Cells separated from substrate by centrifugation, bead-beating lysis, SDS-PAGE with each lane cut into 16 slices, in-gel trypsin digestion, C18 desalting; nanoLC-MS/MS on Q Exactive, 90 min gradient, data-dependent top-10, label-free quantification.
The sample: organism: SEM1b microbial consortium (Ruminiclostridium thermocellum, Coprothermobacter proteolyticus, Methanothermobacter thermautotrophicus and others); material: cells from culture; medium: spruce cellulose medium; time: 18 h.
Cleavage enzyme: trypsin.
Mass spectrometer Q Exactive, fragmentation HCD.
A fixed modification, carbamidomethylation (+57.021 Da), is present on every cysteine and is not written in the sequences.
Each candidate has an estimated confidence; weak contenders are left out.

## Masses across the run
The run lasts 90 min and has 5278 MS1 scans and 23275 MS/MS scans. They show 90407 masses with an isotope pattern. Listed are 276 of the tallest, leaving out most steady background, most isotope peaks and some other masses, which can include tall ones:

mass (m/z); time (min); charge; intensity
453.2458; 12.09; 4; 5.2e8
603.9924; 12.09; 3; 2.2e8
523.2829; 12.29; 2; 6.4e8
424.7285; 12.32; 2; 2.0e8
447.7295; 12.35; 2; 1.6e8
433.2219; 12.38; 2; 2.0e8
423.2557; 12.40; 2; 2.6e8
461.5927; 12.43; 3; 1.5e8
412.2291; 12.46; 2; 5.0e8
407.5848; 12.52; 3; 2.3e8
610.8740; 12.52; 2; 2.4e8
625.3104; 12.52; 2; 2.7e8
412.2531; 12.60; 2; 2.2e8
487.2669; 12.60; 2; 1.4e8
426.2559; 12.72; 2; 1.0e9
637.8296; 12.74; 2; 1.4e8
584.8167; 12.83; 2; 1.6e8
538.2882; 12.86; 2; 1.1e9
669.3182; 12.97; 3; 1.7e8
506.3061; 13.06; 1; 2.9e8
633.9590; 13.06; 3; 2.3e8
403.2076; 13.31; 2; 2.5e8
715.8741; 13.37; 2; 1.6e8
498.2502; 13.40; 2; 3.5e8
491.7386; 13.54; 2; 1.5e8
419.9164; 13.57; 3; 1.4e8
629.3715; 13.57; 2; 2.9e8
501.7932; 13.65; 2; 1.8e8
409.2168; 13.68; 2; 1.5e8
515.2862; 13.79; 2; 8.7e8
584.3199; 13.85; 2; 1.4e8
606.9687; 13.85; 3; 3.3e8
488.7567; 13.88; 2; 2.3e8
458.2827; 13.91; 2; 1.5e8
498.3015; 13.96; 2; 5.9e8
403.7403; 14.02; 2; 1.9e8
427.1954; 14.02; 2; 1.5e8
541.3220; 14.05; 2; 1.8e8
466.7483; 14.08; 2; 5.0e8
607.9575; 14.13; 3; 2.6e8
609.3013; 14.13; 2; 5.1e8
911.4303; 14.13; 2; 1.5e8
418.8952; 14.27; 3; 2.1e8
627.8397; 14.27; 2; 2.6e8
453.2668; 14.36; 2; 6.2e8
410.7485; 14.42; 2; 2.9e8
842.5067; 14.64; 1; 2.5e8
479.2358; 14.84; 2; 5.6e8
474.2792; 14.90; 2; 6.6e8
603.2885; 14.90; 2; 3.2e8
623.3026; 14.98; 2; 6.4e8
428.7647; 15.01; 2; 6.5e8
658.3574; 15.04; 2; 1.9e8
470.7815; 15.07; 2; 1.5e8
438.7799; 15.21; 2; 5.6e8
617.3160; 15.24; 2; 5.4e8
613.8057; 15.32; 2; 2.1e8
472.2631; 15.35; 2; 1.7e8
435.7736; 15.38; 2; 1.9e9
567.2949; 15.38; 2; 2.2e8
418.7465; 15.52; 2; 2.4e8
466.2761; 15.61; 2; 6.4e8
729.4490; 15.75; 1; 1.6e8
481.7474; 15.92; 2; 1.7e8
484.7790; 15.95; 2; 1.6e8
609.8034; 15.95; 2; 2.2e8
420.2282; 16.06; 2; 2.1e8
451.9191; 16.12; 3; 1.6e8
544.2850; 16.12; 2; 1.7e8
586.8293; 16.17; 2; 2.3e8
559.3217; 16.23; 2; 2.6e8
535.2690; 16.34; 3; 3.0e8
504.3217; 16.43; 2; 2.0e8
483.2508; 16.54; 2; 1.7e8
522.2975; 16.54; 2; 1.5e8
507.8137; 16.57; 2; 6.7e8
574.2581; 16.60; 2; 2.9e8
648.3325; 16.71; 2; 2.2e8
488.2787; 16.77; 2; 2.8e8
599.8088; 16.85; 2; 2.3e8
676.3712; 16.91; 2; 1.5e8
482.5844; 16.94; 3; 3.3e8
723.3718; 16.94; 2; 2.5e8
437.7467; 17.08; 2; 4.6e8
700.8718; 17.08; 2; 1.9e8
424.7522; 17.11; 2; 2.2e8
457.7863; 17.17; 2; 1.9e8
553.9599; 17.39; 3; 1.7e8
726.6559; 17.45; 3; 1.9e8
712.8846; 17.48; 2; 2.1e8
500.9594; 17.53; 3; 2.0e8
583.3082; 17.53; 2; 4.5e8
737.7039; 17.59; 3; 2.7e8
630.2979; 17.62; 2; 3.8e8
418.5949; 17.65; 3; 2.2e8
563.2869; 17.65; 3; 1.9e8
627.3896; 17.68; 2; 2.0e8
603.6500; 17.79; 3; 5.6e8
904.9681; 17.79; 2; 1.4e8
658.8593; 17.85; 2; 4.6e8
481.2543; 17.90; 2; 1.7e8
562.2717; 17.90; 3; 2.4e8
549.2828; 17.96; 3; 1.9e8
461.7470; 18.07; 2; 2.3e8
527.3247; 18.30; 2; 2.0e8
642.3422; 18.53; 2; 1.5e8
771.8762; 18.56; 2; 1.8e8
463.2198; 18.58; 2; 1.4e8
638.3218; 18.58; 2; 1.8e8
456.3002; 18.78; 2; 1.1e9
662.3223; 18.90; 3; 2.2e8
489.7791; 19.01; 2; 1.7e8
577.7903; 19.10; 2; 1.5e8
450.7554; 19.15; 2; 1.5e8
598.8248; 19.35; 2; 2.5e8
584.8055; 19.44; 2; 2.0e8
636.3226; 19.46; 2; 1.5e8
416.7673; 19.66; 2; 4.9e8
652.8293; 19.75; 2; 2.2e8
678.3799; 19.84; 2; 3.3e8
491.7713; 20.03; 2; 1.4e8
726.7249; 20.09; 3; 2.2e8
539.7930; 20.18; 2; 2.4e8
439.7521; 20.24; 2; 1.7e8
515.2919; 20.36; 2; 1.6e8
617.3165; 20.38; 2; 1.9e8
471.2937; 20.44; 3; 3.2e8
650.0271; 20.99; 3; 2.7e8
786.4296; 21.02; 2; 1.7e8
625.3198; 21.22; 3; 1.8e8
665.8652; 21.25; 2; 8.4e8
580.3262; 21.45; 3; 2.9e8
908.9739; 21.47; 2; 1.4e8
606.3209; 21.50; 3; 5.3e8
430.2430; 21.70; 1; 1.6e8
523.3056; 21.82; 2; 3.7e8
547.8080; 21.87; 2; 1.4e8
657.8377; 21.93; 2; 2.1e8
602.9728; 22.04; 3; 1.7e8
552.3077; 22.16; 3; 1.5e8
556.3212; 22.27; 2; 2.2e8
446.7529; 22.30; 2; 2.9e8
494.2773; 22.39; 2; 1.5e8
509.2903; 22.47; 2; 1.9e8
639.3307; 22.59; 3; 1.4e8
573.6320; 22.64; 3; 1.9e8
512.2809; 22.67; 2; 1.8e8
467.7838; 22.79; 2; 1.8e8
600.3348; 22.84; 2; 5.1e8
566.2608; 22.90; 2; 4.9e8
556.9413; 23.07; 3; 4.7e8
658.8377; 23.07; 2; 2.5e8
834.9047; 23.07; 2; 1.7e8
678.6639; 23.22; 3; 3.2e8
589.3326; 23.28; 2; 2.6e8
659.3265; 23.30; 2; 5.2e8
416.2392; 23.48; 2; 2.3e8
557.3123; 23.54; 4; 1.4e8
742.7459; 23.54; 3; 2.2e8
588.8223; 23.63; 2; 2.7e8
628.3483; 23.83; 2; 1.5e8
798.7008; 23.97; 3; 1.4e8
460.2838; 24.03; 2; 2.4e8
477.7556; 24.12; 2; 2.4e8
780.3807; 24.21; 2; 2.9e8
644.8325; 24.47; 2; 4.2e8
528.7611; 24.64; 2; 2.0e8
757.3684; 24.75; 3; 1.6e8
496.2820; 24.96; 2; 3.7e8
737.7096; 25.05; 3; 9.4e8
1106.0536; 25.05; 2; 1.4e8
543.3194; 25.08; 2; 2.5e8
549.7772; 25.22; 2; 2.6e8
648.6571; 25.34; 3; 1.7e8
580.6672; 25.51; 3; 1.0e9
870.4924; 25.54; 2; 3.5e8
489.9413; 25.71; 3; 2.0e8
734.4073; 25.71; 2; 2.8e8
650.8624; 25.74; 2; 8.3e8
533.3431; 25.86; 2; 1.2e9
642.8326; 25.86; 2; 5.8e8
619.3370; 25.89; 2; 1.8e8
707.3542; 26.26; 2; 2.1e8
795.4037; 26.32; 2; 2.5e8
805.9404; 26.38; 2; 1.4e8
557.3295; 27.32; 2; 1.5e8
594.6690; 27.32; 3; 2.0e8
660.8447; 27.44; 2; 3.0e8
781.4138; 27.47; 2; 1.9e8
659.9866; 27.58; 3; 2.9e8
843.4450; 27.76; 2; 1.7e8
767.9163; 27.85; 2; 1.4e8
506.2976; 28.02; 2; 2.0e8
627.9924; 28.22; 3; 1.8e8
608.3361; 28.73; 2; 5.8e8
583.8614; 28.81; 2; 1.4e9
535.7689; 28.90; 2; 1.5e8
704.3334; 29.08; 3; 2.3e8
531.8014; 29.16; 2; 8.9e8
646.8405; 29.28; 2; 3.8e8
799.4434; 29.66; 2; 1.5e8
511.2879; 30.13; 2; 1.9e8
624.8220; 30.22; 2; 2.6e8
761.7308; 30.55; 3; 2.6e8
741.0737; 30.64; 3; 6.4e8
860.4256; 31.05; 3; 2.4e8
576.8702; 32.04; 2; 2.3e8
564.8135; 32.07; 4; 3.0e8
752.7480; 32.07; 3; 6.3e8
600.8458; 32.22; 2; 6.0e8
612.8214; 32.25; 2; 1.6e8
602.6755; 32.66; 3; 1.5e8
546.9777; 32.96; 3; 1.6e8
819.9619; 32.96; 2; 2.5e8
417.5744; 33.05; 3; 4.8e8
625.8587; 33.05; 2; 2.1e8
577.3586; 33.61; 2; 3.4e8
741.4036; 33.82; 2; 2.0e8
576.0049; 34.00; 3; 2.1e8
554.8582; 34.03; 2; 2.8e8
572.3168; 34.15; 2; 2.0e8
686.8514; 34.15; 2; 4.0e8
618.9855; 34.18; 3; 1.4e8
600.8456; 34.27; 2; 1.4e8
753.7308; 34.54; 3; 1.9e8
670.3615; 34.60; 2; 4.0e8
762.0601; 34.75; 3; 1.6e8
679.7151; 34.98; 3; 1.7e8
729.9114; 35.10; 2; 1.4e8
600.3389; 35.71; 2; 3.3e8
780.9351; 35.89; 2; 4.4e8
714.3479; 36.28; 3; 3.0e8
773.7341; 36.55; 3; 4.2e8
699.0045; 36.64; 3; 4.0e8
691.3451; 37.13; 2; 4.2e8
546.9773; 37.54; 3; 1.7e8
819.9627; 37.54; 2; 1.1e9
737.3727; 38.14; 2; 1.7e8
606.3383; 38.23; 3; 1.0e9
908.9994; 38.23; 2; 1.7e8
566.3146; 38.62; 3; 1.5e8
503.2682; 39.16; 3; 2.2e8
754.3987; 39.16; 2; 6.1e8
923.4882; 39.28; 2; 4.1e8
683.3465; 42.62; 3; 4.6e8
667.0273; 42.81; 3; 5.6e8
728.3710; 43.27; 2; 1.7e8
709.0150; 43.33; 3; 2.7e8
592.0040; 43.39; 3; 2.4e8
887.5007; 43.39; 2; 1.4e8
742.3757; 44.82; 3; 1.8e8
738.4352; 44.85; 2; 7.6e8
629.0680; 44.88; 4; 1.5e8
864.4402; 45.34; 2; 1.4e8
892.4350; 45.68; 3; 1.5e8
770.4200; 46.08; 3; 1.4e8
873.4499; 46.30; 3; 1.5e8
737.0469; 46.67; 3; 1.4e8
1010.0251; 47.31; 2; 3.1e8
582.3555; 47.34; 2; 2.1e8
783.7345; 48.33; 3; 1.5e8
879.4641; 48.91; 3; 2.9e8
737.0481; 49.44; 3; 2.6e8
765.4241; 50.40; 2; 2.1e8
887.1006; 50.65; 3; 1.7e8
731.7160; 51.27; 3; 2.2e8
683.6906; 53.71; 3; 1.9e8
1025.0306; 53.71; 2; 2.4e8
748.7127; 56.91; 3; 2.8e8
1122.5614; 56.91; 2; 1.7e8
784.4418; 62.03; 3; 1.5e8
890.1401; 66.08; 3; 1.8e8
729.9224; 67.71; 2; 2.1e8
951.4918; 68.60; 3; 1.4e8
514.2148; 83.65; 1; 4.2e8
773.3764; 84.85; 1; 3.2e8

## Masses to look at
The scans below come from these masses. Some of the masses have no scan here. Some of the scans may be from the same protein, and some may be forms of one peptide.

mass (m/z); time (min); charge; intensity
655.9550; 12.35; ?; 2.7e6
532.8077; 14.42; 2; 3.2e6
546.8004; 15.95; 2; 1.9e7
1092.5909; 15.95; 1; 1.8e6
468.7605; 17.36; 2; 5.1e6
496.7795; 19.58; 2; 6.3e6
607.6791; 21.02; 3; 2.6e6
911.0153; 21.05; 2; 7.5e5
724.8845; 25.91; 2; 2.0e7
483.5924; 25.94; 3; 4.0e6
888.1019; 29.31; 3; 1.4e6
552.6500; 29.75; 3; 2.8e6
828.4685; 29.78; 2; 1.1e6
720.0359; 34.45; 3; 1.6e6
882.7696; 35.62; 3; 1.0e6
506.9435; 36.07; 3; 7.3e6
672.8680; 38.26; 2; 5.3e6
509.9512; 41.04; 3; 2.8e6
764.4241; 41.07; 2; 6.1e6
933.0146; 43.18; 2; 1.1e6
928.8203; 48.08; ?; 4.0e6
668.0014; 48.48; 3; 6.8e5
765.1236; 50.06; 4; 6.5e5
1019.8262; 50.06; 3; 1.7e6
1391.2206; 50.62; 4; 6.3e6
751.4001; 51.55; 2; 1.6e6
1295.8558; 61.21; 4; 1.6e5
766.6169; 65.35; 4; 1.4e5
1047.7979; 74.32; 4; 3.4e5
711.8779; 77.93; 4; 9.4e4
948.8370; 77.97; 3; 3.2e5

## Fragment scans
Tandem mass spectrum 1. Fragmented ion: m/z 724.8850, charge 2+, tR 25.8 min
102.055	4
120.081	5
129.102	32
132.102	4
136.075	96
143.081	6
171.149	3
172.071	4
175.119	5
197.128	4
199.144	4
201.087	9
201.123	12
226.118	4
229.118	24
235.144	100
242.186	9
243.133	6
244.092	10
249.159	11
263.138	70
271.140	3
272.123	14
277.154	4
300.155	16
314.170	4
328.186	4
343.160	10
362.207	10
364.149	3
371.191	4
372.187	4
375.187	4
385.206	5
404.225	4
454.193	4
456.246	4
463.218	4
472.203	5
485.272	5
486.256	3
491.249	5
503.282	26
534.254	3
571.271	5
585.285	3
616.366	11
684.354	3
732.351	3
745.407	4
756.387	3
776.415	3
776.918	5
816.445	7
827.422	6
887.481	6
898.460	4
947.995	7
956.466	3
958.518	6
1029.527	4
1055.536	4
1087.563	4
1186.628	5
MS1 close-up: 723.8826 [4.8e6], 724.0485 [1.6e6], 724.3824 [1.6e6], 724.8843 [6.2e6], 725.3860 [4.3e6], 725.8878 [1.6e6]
Rank 1: YVVEAAAEIKNEI 99%
Ions assigned: 102.055 imm E, 132.102 y1, 136.075 imm Y, 143.081 int. AA, 171.149 int. VV-CO, 199.144 int. VV, 201.087 int. EA, 201.123 int. VE-CO, 229.118 int. VE, 235.144 a2, 242.186 int. IK, 243.133 y2-H2O, 244.092 int. NE, 263.138 b2, 272.123 int. EAA, 300.155 int. VEA, 314.170 int. AEI, 328.186 int. VVE, 343.160 int. EAAA, 362.207 b3, 371.191 int. VEAA, 372.187 int. KNE, 375.187 y3, 385.206 int. AAEI, 485.272 y4-H2O, 486.256 y4-NH3, 491.249 b4, 503.282 y4, 616.366 y5, 745.407 y6, 816.445 y7, 887.481 y8, 958.518 y9, 1087.563 y10, 1186.628 y11

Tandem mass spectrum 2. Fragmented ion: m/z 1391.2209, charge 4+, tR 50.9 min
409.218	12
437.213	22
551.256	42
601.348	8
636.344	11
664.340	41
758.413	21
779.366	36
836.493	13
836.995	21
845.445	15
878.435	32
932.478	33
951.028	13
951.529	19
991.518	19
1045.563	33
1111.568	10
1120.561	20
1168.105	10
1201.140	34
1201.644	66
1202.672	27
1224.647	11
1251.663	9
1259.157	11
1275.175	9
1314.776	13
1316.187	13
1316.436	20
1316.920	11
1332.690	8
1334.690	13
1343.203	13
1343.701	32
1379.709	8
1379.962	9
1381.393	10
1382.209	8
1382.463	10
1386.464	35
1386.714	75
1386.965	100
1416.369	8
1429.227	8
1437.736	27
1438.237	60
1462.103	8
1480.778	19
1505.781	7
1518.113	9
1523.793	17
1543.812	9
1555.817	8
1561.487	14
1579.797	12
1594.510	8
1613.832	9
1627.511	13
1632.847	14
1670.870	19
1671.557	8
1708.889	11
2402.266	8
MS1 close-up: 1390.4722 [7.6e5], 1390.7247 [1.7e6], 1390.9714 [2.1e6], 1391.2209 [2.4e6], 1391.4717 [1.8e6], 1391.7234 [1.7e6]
Rank 1: unknown

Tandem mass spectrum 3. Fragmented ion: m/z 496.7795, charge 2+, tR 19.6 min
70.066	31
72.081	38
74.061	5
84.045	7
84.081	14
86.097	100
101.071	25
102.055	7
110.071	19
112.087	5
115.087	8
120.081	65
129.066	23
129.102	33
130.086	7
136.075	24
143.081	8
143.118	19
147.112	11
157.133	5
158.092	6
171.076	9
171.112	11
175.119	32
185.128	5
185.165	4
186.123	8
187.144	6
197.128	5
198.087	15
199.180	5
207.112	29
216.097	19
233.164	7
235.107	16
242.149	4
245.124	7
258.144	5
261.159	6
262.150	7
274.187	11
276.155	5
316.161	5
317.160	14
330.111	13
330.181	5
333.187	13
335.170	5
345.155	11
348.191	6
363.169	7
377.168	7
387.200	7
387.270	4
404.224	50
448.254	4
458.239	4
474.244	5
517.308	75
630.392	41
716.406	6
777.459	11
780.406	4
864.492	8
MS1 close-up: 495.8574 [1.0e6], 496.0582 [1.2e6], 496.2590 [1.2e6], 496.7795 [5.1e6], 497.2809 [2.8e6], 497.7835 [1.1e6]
Rank 1: GASFLIAASR 99%
Ions assigned: 86.097 imm L/I, 101.071 a2, 112.087 imm R-NH3, 115.087 int. AA-CO, 120.081 imm F, 129.066 b2, 143.081 int. AA, 157.133 int. IA-CO, 158.092 y1-NH3, 175.119 y1, 185.128 int. IA, 198.087 b3-H2O, 207.112 int. SF-CO, 216.097 b3, 233.164 int. FL-CO, 235.107 int. SF, 245.124 y2-NH3, 261.159 int. FL, 262.150 y2, 316.161 y3-NH3, 330.181 int. SFL-H2O, 333.187 y3, 335.170 a4, 345.155 b4-H2O, 348.191 int. SFL, 363.169 b4, 387.200 y4-NH3, 404.224 y4, 458.239 b5-H2O, 517.308 y5, 630.392 y6, 777.459 y7, 864.492 y8

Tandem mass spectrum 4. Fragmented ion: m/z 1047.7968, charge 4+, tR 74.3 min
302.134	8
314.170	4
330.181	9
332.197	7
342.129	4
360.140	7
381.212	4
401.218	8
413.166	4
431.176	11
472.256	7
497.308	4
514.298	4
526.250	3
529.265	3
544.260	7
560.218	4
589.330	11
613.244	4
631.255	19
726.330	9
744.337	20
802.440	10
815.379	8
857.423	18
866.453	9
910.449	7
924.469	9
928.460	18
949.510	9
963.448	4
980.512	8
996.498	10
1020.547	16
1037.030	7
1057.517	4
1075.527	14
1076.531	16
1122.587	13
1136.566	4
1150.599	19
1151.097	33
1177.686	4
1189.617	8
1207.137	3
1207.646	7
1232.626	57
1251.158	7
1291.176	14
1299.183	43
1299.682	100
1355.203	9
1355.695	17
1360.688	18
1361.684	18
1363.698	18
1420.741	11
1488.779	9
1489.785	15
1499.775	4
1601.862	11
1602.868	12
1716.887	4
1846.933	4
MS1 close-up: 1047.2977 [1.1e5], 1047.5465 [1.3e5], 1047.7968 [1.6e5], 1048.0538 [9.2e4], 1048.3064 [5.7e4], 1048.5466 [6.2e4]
Rank 1: AETEEAILAFLSAIEPSLGGINLEDIKQPDAFNVLTEAR with an M+3 precursor 98%
Ions assigned: 302.134 b3, 314.170 int. EAI, 332.197 int. LAF, 342.129 int. ETE-H2O, 360.140 int. ETE, 413.166 b4-H2O, 431.176 b4, 560.218 b5, 589.330 y5, 613.244 b6-H2O, 631.255 b6, 726.330 b7-H2O, 744.337 b7, 802.440 y7, 857.423 b8, 866.453 y24(3+), 910.449 b9-H2O, 928.460 b9, 949.510 y8, 1020.547 y9, 1037.030 y18(2+), 1057.517 b10-H2O, 1075.527 b10, 1076.531 b10+i, 1150.599 y21(2+), 1151.097 y21(2+)+i, 1207.137 y22(2+), 1207.646 y22(2+)+i, 1232.626 y11, 1299.183 y24(2+), 1299.682 y24(2+)+i, 1360.688 y12, 1361.684 y12+i, 1363.698 y25(2+), 1488.779 y13, 1489.785 y13+i, 1601.862 y14, 1602.868 y14+i, 1716.887 y15, 1846.933 b35-NH3(2+)

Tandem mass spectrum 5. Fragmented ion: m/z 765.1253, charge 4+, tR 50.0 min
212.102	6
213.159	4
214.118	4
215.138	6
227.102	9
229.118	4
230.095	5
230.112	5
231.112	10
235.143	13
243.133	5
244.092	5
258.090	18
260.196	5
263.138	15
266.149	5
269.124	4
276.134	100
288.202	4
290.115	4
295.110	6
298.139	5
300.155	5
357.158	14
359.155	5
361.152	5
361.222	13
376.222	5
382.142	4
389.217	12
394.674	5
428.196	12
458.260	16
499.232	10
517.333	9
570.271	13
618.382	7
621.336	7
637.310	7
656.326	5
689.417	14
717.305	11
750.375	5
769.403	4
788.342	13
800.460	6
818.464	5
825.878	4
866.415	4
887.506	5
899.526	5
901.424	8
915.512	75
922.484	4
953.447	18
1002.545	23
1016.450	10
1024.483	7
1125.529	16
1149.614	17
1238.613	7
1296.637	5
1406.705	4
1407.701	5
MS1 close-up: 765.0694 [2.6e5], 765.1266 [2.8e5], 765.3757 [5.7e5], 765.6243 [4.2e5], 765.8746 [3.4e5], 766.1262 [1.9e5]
Rank 1: GFAIPCVAAAM(ox)ALDAGTQM(ox)FSPEATSGLIK 90%
Ions assigned: 212.102 int. TQ-H2O, 214.118 int. AAA, 227.102 int. PE, 229.118 int. LD, 230.095 int. PC-CO, 230.112 int. TQ, 244.092 int. DAG, 258.090 int. PC, 260.196 y2, 276.134 b3, 290.115 int. AAM(ox), 295.110 int. M(ox)F, 298.139 int. PEA, 300.155 int. ALD, 357.158 int. PCV, 361.152 int. AAAM(ox), 361.222 a4, 382.142 int. M(ox)FS, 389.217 b4, 428.196 int. PCVA, 458.260 y9(2+), 499.232 int. PCVAA, 517.333 y5, 570.271 int. PCVAAA, 618.382 y6, 689.417 y7, 818.464 y8, 915.512 y9, 1002.545 y10, 1149.614 y11, 1296.637 y12, 1406.705 y13-H2O, 1407.701 y13-H2O+i

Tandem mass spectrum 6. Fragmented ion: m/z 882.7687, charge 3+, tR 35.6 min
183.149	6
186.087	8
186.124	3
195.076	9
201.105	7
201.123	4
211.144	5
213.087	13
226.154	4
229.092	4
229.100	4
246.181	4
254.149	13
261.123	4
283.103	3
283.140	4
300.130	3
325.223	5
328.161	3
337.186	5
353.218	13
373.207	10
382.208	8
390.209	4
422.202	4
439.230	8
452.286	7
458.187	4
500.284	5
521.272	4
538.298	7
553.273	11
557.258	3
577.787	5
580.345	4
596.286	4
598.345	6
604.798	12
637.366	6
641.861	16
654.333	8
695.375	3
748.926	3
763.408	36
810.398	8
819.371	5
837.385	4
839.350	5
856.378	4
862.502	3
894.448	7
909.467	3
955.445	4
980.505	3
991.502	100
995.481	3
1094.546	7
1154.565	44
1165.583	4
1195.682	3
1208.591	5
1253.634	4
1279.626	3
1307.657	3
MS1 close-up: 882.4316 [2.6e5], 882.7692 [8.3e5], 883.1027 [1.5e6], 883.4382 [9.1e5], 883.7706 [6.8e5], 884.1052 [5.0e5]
Rank 1: NAPGVVVQDDVANNVYPMPIYASGR 99%
Ions assigned: 183.149 int. PI-CO, 186.087 b2, 201.105 int. PM-CO, 211.144 int. PI, 229.092 int. NN, 229.100 int. PM, 254.149 int. PGV, 261.123 int. YP, 283.140 b3, 300.130 int. ANN, 328.161 int. NNV, 353.218 int. PGVV, 382.208 y7(2+), 390.209 y4, 422.202 b5-NH3, 439.230 b5, 452.286 int. PGVVV, 458.187 int. VQDD, 521.272 b6-NH3, 538.298 b6, 553.273 y5, 577.787 y10(2+), 580.345 int. PGVVVQ, 637.366 b7, 763.408 y7, 894.448 y8, 991.502 y9, 995.481 b10, 1094.546 b11, 1154.565 y10, 1165.583 b12, 1253.634 y11, 1279.626 b13

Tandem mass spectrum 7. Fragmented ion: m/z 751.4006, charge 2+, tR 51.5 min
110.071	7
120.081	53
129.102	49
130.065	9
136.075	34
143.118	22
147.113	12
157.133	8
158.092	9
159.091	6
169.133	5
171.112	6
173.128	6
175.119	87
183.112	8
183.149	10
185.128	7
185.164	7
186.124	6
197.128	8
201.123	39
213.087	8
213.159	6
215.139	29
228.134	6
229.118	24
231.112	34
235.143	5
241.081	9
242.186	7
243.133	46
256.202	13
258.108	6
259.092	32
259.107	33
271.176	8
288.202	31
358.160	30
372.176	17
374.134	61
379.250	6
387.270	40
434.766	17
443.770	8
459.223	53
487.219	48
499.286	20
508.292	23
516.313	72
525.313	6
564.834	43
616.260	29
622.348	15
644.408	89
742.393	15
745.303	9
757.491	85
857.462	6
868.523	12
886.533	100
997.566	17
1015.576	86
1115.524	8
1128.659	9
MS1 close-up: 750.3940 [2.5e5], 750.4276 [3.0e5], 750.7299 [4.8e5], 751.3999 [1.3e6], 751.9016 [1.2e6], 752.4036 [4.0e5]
Rank 1: (pyro)-QFDLEELKEVLR 99%
Ions assigned: 120.081 imm F, 158.092 y1-NH3, 175.119 y1, 185.164 int. VL-CO, 201.123 int. DL-CO, 213.159 int. VL, 215.139 int. LE-CO, 229.118 int. DL, 231.112 a2, 241.081 int. EE-H2O, 242.186 int. LK, 243.133 int. LE, 259.092 int. EE, 259.107 b2, 271.176 y2-NH3, 288.202 y2, 358.160 int. DLE, 372.176 int. LEE, 374.134 b3, 379.250 y6(2+), 387.270 y3, 434.766 y7-H2O(2+), 443.770 y7(2+), 459.223 a4, 487.219 b4, 499.286 y4-NH3, 508.292 y8(2+), 516.313 y4, 564.834 y9(2+), 616.260 b5, 622.348 y10(2+), 644.408 y5, 742.393 p-H2O(2+), 745.303 b6, 757.491 y6, 868.523 y7-H2O, 886.533 y7, 997.566 y8-H2O, 1015.576 y8, 1115.524 b9, 1128.659 y9

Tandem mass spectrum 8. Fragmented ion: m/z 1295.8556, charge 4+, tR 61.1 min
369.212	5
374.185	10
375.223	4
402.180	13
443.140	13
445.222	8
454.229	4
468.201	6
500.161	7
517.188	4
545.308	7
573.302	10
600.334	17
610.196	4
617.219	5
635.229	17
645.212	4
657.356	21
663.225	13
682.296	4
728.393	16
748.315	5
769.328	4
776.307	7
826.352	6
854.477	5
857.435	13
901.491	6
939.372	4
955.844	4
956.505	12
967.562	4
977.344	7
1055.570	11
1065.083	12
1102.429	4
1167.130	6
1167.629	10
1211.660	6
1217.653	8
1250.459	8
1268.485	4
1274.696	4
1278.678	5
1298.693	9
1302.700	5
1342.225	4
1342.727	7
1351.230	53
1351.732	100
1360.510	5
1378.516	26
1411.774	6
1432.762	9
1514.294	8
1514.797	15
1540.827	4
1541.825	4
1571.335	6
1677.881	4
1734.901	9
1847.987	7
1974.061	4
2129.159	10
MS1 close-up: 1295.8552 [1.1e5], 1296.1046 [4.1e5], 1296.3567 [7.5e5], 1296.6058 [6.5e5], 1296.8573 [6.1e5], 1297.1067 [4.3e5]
Rank 1: no reliable match

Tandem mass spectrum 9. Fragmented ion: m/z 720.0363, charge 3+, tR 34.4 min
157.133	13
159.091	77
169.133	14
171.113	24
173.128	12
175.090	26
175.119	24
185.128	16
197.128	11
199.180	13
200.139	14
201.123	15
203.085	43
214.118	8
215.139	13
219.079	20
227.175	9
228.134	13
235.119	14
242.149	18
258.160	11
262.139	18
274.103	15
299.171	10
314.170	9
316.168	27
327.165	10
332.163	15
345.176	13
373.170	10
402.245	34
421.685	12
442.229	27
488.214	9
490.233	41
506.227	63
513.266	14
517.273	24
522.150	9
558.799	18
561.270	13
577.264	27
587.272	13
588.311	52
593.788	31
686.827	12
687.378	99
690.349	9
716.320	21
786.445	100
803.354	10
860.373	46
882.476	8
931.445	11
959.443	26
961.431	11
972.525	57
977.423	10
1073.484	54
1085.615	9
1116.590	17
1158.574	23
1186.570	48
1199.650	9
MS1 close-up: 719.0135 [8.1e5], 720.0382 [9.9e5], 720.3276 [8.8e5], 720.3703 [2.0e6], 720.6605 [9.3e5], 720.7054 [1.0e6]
Rank 1: RDESVESGVNLWVVADNIR 99%
Ions assigned: 159.091 imm W, 171.113 int. VA, 175.119 y1, 200.139 int. NL-CO, 214.118 int. VN, 228.134 int. NL, 274.103 int. ESG, 373.170 int. VESG, 402.245 y3, 421.685 b8-H2O(2+), 488.214 b4, 517.273 y4, 587.272 b5, 588.311 y5, 593.788 b11(2+), 686.827 b12(2+), 687.378 y6, 716.320 b6, 786.445 y7, 803.354 b7, 860.373 b8, 931.445 a9, 959.443 b9, 972.525 y8, 1073.484 b10, 1085.615 y9, 1158.574 a11, 1186.570 b11, 1199.650 y10
Probably co-isolated: AMIITDGVFSM(ox)DGDIAPM(ox)DK (3+, m/z 720.33): 203.085 b2, 262.139 y2, 316.168 b3, 506.227 y4, 577.264 y5, 690.349 y6, 977.423 y9

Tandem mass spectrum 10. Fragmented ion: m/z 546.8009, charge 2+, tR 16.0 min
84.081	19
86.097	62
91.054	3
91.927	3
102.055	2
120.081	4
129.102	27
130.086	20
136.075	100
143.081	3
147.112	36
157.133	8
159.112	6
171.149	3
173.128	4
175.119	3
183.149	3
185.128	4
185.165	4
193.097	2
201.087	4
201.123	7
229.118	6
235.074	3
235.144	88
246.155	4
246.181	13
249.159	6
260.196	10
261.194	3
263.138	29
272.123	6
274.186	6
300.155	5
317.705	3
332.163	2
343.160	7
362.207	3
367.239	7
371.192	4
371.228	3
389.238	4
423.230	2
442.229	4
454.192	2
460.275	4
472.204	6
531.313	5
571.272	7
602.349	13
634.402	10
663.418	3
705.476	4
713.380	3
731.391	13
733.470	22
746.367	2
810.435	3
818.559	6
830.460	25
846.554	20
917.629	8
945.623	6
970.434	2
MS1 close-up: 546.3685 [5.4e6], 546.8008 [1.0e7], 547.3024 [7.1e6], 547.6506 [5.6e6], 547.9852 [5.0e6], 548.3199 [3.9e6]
Compared with scan 1, the neutral mass is about 356.17 Da lighter. The peaks in common include that scan's b2 and b3. Shifted by that mass: scan 1's y4 to 147.112 (y1 here), y5 to 260.196 (y2 here), y6 to 389.238 (y3 here), y7 to 460.275 (y4 here), y8 to 531.313 (y5 here).
Rank 1: YVVEAAAEIK 99%
Ions assigned: 84.081 imm K-NH3, 86.097 imm L/I, 102.055 imm E, 129.102 y1-H2O, 130.086 y1-NH3, 136.075 imm Y, 143.081 int. AA, 147.112 y1, 201.087 int. EA, 201.123 int. VE-CO, 229.118 int. VE, 235.144 a2, 260.196 y2, 263.138 b2, 272.123 int. EAA, 300.155 int. VEA, 343.160 int. EAAA, 362.207 b3, 371.192 int. VEAA, 371.228 y3-H2O, 389.238 y3, 460.275 y4, 531.313 y5, 602.349 y6, 713.380 y7-H2O, 731.391 y7, 830.460 y8

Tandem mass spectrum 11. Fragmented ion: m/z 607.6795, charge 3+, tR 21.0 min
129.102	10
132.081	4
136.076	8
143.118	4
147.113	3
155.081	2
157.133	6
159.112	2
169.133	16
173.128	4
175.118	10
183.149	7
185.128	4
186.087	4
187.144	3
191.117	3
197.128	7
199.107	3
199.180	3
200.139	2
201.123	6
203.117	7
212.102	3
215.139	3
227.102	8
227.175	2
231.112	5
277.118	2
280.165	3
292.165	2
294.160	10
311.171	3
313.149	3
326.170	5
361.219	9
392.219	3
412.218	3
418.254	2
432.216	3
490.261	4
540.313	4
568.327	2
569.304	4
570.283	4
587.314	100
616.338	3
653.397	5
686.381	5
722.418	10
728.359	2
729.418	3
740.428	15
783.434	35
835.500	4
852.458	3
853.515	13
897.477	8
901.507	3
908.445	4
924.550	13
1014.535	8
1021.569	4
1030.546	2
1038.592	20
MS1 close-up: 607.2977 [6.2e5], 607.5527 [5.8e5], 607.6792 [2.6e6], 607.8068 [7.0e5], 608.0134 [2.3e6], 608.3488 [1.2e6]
Rank 1: KPNTVLSLANPVPEVSR 99%
Ions assigned: 157.133 int. LA-CO, 169.133 int. PV-CO, 173.128 int. TV-CO, 175.118 y1, 185.128 int. LA, 186.087 int. AN, 197.128 int. PV, 199.107 int. PE-CO, 201.123 int. TV, 212.102 int. PN, 227.102 int. PE, 294.160 y5(2+), 311.171 int. NPV, 313.149 int. PNT, 326.170 int. VPE, 361.219 y3, 392.219 y7(2+), 412.218 int. PNTV, 418.254 b8-H2O(2+), 490.261 y4, 540.313 b5, 568.327 b11(2+), 569.304 y5-H2O, 570.283 y5-NH3, 587.314 y5, 653.397 b6, 686.381 y6, 722.418 b7-H2O, 740.428 b7, 783.434 y7, 835.500 b8-H2O, 853.515 b8, 897.477 y8, 924.550 b9, 1021.569 b10-NH3, 1038.592 b10

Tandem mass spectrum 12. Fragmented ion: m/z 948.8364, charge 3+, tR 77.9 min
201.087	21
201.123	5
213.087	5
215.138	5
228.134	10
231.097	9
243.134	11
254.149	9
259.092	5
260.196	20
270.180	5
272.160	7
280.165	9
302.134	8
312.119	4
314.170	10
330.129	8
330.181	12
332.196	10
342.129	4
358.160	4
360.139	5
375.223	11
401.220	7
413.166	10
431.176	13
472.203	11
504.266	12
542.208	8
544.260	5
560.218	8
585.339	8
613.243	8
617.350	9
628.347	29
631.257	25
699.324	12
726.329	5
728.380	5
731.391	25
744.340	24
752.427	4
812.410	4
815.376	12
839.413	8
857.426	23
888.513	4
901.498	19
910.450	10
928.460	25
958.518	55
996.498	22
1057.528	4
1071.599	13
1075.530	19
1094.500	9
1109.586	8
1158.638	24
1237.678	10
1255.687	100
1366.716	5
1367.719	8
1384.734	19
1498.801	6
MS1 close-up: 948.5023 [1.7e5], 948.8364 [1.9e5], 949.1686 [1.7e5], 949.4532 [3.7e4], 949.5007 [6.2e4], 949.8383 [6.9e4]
Rank 1: AETEEAILAFLSAIEPSLGGINLEDIK with an M+1 precursor 99%
Ions assigned: 201.087 b2, 201.123 int. LS, 213.087 int. ET-H2O, 215.138 int. IE-CO, 228.134 int. IN, 231.097 int. ET, 243.134 int. IE, 254.149 int. LSA-H2O, 259.092 int. EE, 260.196 y2, 272.160 int. LSA, 302.134 b3, 312.119 int. EEA-H2O, 314.170 int. EAI, 330.129 int. EEA, 332.196 int. LAF, 342.129 int. ETE-H2O, 358.160 int. LED, 360.139 int. ETE, 375.223 y3, 413.166 b4-H2O, 431.176 b4, 472.203 int. NLED, 504.266 y4, 542.208 b5-H2O, 560.218 b5, 613.243 b6-H2O, 617.350 y5, 628.347 y12(2+), 631.257 b6, 726.329 b7-H2O, 731.391 y6, 744.340 b7, 839.413 b8-H2O, 857.426 b8, 901.498 y8, 910.450 b9-H2O, 928.460 b9, 958.518 y9, 1057.528 b10-H2O, 1071.599 y10, 1075.530 b10, 1158.638 y11, 1237.678 y12-H2O, 1255.687 y12, 1366.716 y13-H2O, 1367.719 y13-H2O+i, 1384.734 y13

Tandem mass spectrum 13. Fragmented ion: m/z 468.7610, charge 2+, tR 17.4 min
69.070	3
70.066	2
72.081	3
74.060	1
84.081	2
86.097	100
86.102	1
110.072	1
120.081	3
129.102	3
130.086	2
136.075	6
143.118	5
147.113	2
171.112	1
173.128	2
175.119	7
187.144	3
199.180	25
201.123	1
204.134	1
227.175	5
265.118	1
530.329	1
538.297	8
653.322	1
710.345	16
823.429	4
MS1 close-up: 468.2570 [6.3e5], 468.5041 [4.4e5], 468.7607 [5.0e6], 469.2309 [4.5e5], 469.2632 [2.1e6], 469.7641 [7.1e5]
Rank 1: ILGDYSIR 99%
Ions assigned: 86.097 imm L/I, 136.075 imm Y, 143.118 int. LG-CO, 171.112 int. LG, 173.128 int. SI-CO, 175.119 y1, 199.180 a2, 201.123 int. SI, 227.175 b2, 538.297 y4, 653.322 y5, 710.345 y6, 823.429 y7

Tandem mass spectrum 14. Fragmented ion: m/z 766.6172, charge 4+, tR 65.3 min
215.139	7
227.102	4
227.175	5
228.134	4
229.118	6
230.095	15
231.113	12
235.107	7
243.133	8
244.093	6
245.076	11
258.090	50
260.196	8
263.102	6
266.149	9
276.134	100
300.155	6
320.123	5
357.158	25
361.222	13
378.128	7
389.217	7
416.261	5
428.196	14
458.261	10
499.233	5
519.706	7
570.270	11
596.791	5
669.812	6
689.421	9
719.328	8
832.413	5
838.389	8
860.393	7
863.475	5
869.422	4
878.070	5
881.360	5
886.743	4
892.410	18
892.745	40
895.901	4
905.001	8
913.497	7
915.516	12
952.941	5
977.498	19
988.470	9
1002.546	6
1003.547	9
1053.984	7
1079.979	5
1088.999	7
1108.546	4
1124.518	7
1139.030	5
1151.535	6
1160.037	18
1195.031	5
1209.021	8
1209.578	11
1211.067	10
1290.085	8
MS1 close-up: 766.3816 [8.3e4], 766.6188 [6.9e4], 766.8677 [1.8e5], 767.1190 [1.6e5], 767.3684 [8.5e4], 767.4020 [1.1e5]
Rank 1: GFAIPCVAAAMALDAGTQMFSPEATSGLIK plus a potassium ion in place of a proton (+37.956 Da), site not determined 40%
Ions assigned: 260.196 y2, 276.134 b3, 357.158 int. PCV, 361.222 a4, 389.217 b4, 428.196 int. PCVA, 458.261 y9(2+), 499.233 int. PCVAA, 570.270 int. PCVAAA, 689.421 y7, 869.422 b9-H2O, 895.901 y17(2+), 915.516 y9, 1002.546 y10, 1088.999 y21(2+), 1124.518 y22(2+), 1151.535 y23-NH3(2+), 1160.037 y23(2+), 1209.578 y24(2+)

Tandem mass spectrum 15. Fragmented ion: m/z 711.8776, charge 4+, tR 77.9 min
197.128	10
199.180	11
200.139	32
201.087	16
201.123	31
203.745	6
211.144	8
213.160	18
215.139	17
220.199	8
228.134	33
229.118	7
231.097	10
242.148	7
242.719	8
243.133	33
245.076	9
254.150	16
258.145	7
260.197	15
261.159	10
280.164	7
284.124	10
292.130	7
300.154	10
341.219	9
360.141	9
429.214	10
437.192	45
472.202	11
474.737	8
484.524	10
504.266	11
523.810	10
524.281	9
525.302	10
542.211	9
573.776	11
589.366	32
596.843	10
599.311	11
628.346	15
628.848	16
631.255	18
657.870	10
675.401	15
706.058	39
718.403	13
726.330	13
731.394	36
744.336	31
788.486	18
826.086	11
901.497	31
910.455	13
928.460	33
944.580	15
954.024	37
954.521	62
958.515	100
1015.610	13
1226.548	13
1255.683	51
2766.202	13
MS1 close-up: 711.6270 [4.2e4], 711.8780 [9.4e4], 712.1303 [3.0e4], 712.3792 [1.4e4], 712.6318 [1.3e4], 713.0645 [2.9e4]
Rank 1: AETEEAILAFLSAIEPSLGGINLEDIK with an M+1 precursor 90%
Ions assigned: 201.087 b2, 228.134 int. LGG, 258.145 int. SLG, 260.197 y2, 284.124 b3-H2O, 341.219 int. INL, 360.141 int. ETE, 472.202 int. NLED, 504.266 y4, 525.302 int. PSLGGI, 542.211 b5-H2O, 628.346 y12(2+), 628.848 y12(2+)+i, 631.255 b6, 726.330 b7-H2O, 731.394 y6, 744.336 b7, 901.497 y8, 910.455 b9-H2O, 928.460 b9, 958.515 y9, 1255.683 y12

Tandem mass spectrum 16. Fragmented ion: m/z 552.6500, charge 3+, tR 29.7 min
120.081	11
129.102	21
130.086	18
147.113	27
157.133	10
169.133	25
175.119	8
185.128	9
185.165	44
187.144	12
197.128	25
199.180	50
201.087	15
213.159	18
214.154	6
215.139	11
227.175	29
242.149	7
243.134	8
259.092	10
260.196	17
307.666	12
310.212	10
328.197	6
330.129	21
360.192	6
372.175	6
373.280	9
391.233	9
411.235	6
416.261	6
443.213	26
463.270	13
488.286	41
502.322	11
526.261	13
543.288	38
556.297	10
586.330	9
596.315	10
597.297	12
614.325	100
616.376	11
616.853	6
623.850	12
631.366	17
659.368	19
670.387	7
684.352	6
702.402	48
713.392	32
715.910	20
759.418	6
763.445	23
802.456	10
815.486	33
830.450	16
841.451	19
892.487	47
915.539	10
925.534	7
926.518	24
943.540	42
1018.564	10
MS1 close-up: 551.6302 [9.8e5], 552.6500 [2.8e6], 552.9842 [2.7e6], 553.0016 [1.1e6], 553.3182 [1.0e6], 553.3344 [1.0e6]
Rank 1: KGAATNAVQIAEELIK 99%
Ions assigned: 120.081 b3-H2O(2+), 129.102 y1-H2O, 130.086 y1-NH3, 147.113 y1, 157.133 int. IA-CO, 185.128 int. IA, 187.144 y3(2+), 199.180 int. LI-CO, 201.087 int. AE, 214.154 int. QI-CO, 215.139 int. EL-CO, 227.175 int. LI, 242.149 int. QI, 243.134 int. EL, 259.092 int. EE, 260.196 y2, 307.666 b7(2+), 328.197 b4, 330.129 int. AEE, 372.175 int. EEL, 373.280 y3, 411.235 b5-H2O, 443.213 int. IAEE, 463.270 y8-H2O(2+), 502.322 y4, 526.261 b6-NH3, 543.288 b6, 586.330 a7, 596.315 b7-H2O, 597.297 b7-NH3, 614.325 b7, 631.366 y5, 702.402 y6, 713.392 b8, 815.486 y7, 841.451 b9, 925.534 y8-H2O, 926.518 y8-NH3, 943.540 y8

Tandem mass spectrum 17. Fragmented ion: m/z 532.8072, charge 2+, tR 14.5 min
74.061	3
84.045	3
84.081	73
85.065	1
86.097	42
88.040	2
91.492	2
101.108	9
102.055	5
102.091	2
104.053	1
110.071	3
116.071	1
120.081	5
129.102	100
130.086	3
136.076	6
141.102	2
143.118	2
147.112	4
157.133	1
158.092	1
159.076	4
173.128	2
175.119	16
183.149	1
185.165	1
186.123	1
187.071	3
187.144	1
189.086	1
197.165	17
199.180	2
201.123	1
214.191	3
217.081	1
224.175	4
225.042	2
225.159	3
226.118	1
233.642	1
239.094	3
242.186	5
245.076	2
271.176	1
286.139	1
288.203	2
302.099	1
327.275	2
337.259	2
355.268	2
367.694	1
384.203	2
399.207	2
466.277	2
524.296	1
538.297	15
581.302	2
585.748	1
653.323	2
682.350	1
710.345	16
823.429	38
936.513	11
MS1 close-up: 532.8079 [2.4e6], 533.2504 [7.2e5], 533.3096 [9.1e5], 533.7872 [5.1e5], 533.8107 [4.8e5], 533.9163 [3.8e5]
Relative to scan 13, this peptide measures about 128.09 Da heavier. The peaks in common include that scan's y1, y4, y5, y6 and y7. Moved by the same mass: that scan's b2 to 355.268 (b3 here).
Rank 1: KILGDYSIR 99%
Ions assigned: 84.081 imm K-NH3, 86.097 imm L/I, 88.040 imm D, 101.108 a1, 136.076 imm Y, 158.092 y1-NH3, 173.128 int. SI-CO, 175.119 y1, 201.123 int. SI, 214.191 a2, 224.175 b2-H2O, 225.159 b2-NH3, 242.186 b2, 271.176 y2-NH3, 286.139 int. LGD, 288.203 y2, 327.275 a3, 337.259 b3-H2O, 355.268 b3, 524.296 p-NH3(2+), 538.297 y4, 653.323 y5, 710.345 y6, 823.429 y7, 936.513 y8

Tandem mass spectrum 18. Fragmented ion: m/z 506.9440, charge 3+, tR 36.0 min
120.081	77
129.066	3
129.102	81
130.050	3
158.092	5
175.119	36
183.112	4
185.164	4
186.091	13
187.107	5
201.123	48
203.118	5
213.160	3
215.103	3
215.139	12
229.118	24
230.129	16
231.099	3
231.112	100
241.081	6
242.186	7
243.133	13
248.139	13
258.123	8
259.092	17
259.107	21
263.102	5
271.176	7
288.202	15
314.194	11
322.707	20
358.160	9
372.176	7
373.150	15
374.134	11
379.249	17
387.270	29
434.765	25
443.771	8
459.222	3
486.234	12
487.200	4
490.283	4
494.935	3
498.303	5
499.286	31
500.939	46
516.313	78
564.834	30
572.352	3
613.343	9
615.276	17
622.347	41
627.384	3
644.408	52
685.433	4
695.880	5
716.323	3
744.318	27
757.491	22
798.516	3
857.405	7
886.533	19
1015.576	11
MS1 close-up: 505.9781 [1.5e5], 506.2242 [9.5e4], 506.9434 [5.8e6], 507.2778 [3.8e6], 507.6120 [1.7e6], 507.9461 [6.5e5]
Relative to scan 7, this peptide measures about 17.02 Da heavier. Shared peaks include that scan's y5, y6, y6(2+), y7, y7(2+), y8, y9(2+) and y10(2+).
Rank 1: QFDLEELKEVLR 99%
Ions assigned: 120.081 imm F, 158.092 y1-NH3, 175.119 y1, 185.164 int. VL-CO, 201.123 int. DL-CO, 213.160 int. VL, 215.139 int. LE-CO, 229.118 int. DL, 231.099 int. EE-CO, 241.081 int. EE-H2O, 242.186 int. LK, 243.133 int. LE, 248.139 a2, 258.123 b2-H2O, 259.092 int. EE, 259.107 b2-NH3, 263.102 int. FD, 271.176 y2-NH3, 288.202 y2, 314.194 y5-NH3(2+), 322.707 y5(2+), 358.160 int. DLE, 372.176 int. LEE, 373.150 b3-H2O, 374.134 b3-NH3, 379.249 y6(2+), 387.270 y3, 434.765 y7-H2O(2+), 443.771 y7(2+), 486.234 b4-H2O, 487.200 int. DLEE, 498.303 y4-H2O, 499.286 y4-NH3, 500.939 p-H2O(3+), 516.313 y4, 564.834 y9(2+), 613.343 y10-H2O(2+), 615.276 b5-H2O, 622.347 y10(2+), 627.384 y5-NH3, 644.408 y5, 695.880 y11(2+), 744.318 b6-H2O, 757.491 y6, 857.405 b7-H2O, 886.533 y7, 1015.576 y8

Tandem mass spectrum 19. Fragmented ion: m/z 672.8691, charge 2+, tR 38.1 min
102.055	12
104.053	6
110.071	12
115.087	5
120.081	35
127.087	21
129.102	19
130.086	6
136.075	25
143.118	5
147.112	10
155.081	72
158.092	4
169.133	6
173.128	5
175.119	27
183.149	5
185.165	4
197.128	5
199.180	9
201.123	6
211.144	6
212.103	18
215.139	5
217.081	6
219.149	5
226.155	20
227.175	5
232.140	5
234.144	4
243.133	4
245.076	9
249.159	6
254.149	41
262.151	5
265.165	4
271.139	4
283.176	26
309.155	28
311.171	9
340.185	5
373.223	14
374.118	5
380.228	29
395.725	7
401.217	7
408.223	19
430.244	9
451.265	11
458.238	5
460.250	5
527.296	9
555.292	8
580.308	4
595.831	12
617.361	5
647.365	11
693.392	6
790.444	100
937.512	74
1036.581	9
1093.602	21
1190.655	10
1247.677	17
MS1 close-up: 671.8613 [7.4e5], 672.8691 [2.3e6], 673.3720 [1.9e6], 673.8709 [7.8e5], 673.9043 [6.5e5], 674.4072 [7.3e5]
Rank 1: PGPGVFPLEYLR 99%
Ions assigned: 102.055 imm E, 120.081 imm F, 127.087 a2, 136.075 imm Y, 155.081 b2, 158.092 y1-NH3, 175.119 y1, 183.149 int. PL-CO, 211.144 int. PL, 212.103 int. GPG, 215.139 int. LE-CO, 243.133 int. LE, 254.149 int. PGV, 309.155 b4, 311.171 int. GPGV, 340.185 int. PLE, 380.228 a5, 395.725 y6(2+), 401.217 int. PGVF, 408.223 b5, 451.265 y3, 460.250 y7-H2O(2+), 527.296 a6, 555.292 b6, 580.308 y4, 595.831 y10(2+), 693.392 y5, 790.444 y6, 937.512 y7, 1036.581 y8, 1093.602 y9, 1190.655 y10, 1247.677 y11

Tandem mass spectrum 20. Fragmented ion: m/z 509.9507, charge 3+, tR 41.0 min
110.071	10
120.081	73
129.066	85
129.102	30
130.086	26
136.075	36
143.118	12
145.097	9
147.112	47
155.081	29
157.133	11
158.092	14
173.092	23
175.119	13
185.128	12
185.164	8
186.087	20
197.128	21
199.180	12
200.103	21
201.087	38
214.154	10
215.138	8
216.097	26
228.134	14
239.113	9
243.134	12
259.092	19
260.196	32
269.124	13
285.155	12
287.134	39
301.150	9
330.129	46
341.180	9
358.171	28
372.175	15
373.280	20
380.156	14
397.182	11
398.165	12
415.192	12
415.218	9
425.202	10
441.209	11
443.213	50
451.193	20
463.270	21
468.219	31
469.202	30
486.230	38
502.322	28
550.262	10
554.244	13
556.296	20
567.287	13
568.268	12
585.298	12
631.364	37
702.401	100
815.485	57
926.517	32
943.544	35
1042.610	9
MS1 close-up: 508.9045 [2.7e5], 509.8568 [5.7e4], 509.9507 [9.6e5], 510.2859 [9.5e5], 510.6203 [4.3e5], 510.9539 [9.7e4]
Against scan 16, the neutral mass is about 128.10 Da lighter. The peaks in common include scan 16's y1, y2, y3, y4, y5, y6, y7 and y8. Shifted by that mass: scan 16's b4 to 200.103 (b3 here), b6 to 415.192 (b5 here), b7 to 486.230 (b6 here), b8 to 585.298 (b7 here).
Rank 1: GAATNAVQIAEELIK 99%
Ions assigned: 129.066 b2, 129.102 y1-H2O, 130.086 y1-NH3, 145.097 int. AT-CO, 147.112 y1, 155.081 int. AT-H2O, 157.133 int. IA-CO, 158.092 int. NA-CO, 173.092 int. AT, 185.128 int. IA, 186.087 int. NA, 200.103 b3, 201.087 int. AE, 215.138 int. EL-CO, 216.097 int. TN, 228.134 int. VQ, 243.134 int. EL, 259.092 int. EE, 260.196 y2, 269.124 int. ATN-H2O, 285.155 int. NAV, 287.134 int. ATN, 301.150 b4, 330.129 int. AEE, 358.171 int. AATN, 372.175 int. EEL, 373.280 y3, 397.182 b5-H2O, 398.165 b5-NH3, 415.192 b5, 443.213 int. IAEE, 463.270 y8-H2O(2+), 468.219 b6-H2O, 469.202 b6-NH3, 486.230 b6, 502.322 y4, 567.287 b7-H2O, 568.268 b7-NH3, 585.298 b7, 631.364 y5, 702.401 y6, 815.485 y7, 926.517 y8-NH3, 943.544 y8, 1042.610 y9

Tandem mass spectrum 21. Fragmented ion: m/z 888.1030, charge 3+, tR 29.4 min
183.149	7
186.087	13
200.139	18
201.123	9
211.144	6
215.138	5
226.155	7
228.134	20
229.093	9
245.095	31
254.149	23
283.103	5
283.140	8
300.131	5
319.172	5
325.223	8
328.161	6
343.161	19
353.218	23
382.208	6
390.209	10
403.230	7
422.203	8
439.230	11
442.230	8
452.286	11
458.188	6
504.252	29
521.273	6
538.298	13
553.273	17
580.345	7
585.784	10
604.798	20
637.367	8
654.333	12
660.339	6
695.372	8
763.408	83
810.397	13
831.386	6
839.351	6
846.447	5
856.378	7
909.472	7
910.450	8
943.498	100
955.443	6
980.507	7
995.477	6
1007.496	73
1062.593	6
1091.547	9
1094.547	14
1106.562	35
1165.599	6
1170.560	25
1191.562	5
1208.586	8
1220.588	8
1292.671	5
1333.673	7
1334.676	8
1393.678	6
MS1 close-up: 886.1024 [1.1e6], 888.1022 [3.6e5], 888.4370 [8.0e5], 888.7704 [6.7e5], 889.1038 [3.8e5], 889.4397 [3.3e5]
Against scan 6, the neutral mass is about 16.00 Da heavier. Shared peaks include scan 6's b6, b7, b10, b11, y4, y5, y7 and y7(2+). Shifted by that mass, divided by the ion's charge: scan 6's y8 to 910.450, y9 to 1007.496, y10 to 1170.560, y10(2+) to 585.784.
Rank 1: NAPGVVVQDDVANNVYPM(ox)PIYASGR 98%
Ions assigned: 183.149 int. PI-CO, 186.087 b2, 200.139 int. VQ-CO, 211.144 int. PI, 228.134 int. VQ, 229.093 int. NN, 245.095 int. PM(ox), 254.149 int. PGV, 283.140 b3, 300.131 int. ANN, 319.172 y3, 328.161 int. NNV, 343.161 int. VQD, 353.218 int. PGVV, 382.208 y7(2+), 390.209 y4, 422.203 b5-NH3, 439.230 b5, 442.230 int. VVQD, 452.286 int. PGVVV, 458.188 int. VQDD, 504.252 y9(2+), 521.273 b6-NH3, 538.298 b6, 553.273 y5, 580.345 int. PGVVVQ, 585.784 y10(2+), 637.367 b7, 763.408 y7, 846.447 y8-CH4SO, 910.450 y8, 943.498 y9-CH4SO, 995.477 b10, 1007.496 y9, 1094.547 b11, 1106.562 y10-CH4SO, 1170.560 y10, 1393.678 b14

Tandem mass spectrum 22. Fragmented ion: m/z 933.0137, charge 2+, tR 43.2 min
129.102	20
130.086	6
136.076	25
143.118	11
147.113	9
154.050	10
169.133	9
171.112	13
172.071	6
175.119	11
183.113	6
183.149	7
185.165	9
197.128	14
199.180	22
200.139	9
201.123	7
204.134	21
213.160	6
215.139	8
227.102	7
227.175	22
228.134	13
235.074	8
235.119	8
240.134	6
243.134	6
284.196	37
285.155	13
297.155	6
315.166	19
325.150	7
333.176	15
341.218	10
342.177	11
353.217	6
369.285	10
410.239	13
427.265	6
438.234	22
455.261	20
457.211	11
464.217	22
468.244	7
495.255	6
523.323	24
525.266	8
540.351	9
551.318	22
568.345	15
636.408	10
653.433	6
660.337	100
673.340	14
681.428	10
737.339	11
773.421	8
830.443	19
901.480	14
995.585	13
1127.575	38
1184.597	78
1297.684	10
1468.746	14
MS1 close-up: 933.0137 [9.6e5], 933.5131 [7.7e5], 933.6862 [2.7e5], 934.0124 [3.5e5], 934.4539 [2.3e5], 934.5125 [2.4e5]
Rank 1: ILGLGNIGPEAGLPVMEGK 99%
Ions assigned: 129.102 y1-H2O, 130.086 y1-NH3, 143.118 int. LG-CO, 147.113 y1, 169.133 int. PV-CO, 171.112 int. LG, 172.071 int. GN, 197.128 int. PV, 199.180 a2, 200.139 int. NI-CO, 204.134 y2, 227.102 int. PE, 227.175 b2, 228.134 int. NI, 284.196 b3, 285.155 int. LGN, 315.166 y3-H2O, 333.176 y3, 341.218 int. LGLG, 342.177 int. GLGN, 457.211 int. PVME, 464.217 y4, 468.244 int. PEAGL, 540.351 a6, 551.318 b6-NH3, 568.345 b6, 653.433 a7, 660.337 y6, 681.428 b7, 773.421 y7, 830.443 y8, 901.480 y9, 1127.575 y11, 1184.597 y12, 1297.684 y13, 1468.746 y15

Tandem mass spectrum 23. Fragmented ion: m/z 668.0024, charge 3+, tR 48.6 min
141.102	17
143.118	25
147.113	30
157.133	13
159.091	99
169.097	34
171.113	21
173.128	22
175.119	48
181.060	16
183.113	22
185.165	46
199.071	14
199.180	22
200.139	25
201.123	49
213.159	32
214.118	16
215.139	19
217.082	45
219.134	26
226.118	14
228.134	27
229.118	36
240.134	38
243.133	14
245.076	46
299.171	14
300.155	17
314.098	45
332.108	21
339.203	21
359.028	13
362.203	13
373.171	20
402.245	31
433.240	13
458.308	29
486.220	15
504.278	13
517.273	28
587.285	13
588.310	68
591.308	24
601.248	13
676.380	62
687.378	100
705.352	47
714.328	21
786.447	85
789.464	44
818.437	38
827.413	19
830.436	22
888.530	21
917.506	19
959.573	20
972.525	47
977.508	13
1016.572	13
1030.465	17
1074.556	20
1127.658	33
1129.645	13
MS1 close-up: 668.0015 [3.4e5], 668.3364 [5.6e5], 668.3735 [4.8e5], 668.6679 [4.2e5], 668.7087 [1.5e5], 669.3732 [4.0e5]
Compared with scan 9, the neutral mass is about 156.10 Da lighter. The peaks in common include scan 9's y1, y3, y4, y5, y6, y7 and y8. Moved by the same mass: that scan's b4 to 332.108 (b3 here), b11 to 1030.465 (b10 here).
Rank 1: DESVESGVNLWVVADNIR 99%
Ions assigned: 159.091 imm W, 175.119 y1, 217.082 a2, 245.076 b2, 314.098 b3-H2O, 332.108 b3, 373.171 int. VESG, 402.245 y3, 517.273 y4, 588.310 y5, 687.378 y6, 786.447 y7, 972.525 y8, 1030.465 b10

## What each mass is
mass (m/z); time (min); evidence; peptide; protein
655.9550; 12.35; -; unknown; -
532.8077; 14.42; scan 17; KILGDYSIR; asd
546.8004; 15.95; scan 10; YVVEAAAEIK; mcrB
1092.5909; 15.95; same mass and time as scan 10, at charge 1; YVVEAAAEIK; mcrB
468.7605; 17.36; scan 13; ILGDYSIR; asd
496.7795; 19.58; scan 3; GASFLIAASR; Malate oxidoreductase (B5Y841)
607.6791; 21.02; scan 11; KPNTVLSLANPVPEVSR; Malate oxidoreductase (B5Y841)
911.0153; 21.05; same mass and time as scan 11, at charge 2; KPNTVLSLANPVPEVSR; Malate oxidoreductase (B5Y841)
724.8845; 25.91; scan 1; YVVEAAAEIKNEI; mcrB
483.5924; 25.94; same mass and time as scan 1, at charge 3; YVVEAAAEIKNEI; mcrB
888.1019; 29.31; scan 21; NAPGVVVQDDVANNVYPM(ox)PIYASGR; asd
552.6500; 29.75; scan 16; KGAATNAVQIAEELIK; asd
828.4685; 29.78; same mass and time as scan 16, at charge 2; KGAATNAVQIAEELIK; asd
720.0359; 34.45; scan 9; RDESVESGVNLWVVADNIR; asd
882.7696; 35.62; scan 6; NAPGVVVQDDVANNVYPMPIYASGR; asd
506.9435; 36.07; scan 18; QFDLEELKEVLR; asd
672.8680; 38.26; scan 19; PGPGVFPLEYLR; Malate oxidoreductase (B5Y841)
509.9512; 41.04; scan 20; GAATNAVQIAEELIK; asd
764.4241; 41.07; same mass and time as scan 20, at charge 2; GAATNAVQIAEELIK; asd
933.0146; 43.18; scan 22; ILGLGNIGPEAGLPVMEGK; Malate oxidoreductase (B5Y841)
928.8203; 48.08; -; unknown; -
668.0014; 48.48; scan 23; DESVESGVNLWVVADNIR; asd
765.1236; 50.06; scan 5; GFAIPCVAAAM(ox)ALDAGTQM(ox)FSPEATSGLIK; mcrB
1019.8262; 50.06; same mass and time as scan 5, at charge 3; GFAIPCVAAAM(ox)ALDAGTQM(ox)FSPEATSGLIK; mcrB
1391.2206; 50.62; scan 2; unknown; -
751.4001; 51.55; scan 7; (pyro)-QFDLEELKEVLR; asd
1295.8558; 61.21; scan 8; unknown; -
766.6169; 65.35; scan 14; GFAIPCVAAAMALDAGTQMFSPEATSGLIK with a potassium ion in place of a proton (+37.956 Da); the site is not settled (only a guess); mcrB, if the peptide is right
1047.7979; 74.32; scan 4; AETEEAILAFLSAIEPSLGGINLEDIKQPDAFNVLTEAR with an M+3 precursor; Malate oxidoreductase (B5Y841)
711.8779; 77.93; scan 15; AETEEAILAFLSAIEPSLGGINLEDIK with an M+1 precursor; Malate oxidoreductase (B5Y841)
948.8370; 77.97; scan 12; AETEEAILAFLSAIEPSLGGINLEDIK with an M+1 precursor; Malate oxidoreductase (B5Y841)

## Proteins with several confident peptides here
- Scans 1, 5 and 10: 3 peptides of Methyl-coenzyme M reductase I subunit beta (mcrB, O27236, Methanothermobacter thermautotrophicus). These scans cover residues 387-416 and 431-443 of its 443 residues. Scan 14 may belong here too.
- Scans 3, 4, 11, 12, 15, 19 and 22: 6 peptides of Malate oxidoreductase (COPRO5265_0583, B5Y841, Coprothermobacter proteolyticus). These scans cover residues 69-87, 106-144, 250-271 and 275-291 of its 399 residues.
- Scans 6, 7, 9, 13, 16, 17, 18, 20, 21 and 23: 8 peptides of Aspartate-semialdehyde dehydrogenase (asd, A3DE16, Acetivibrio thermocellus). These scans cover residues 215-223, 248-284 and 294-328 of its 332 residues.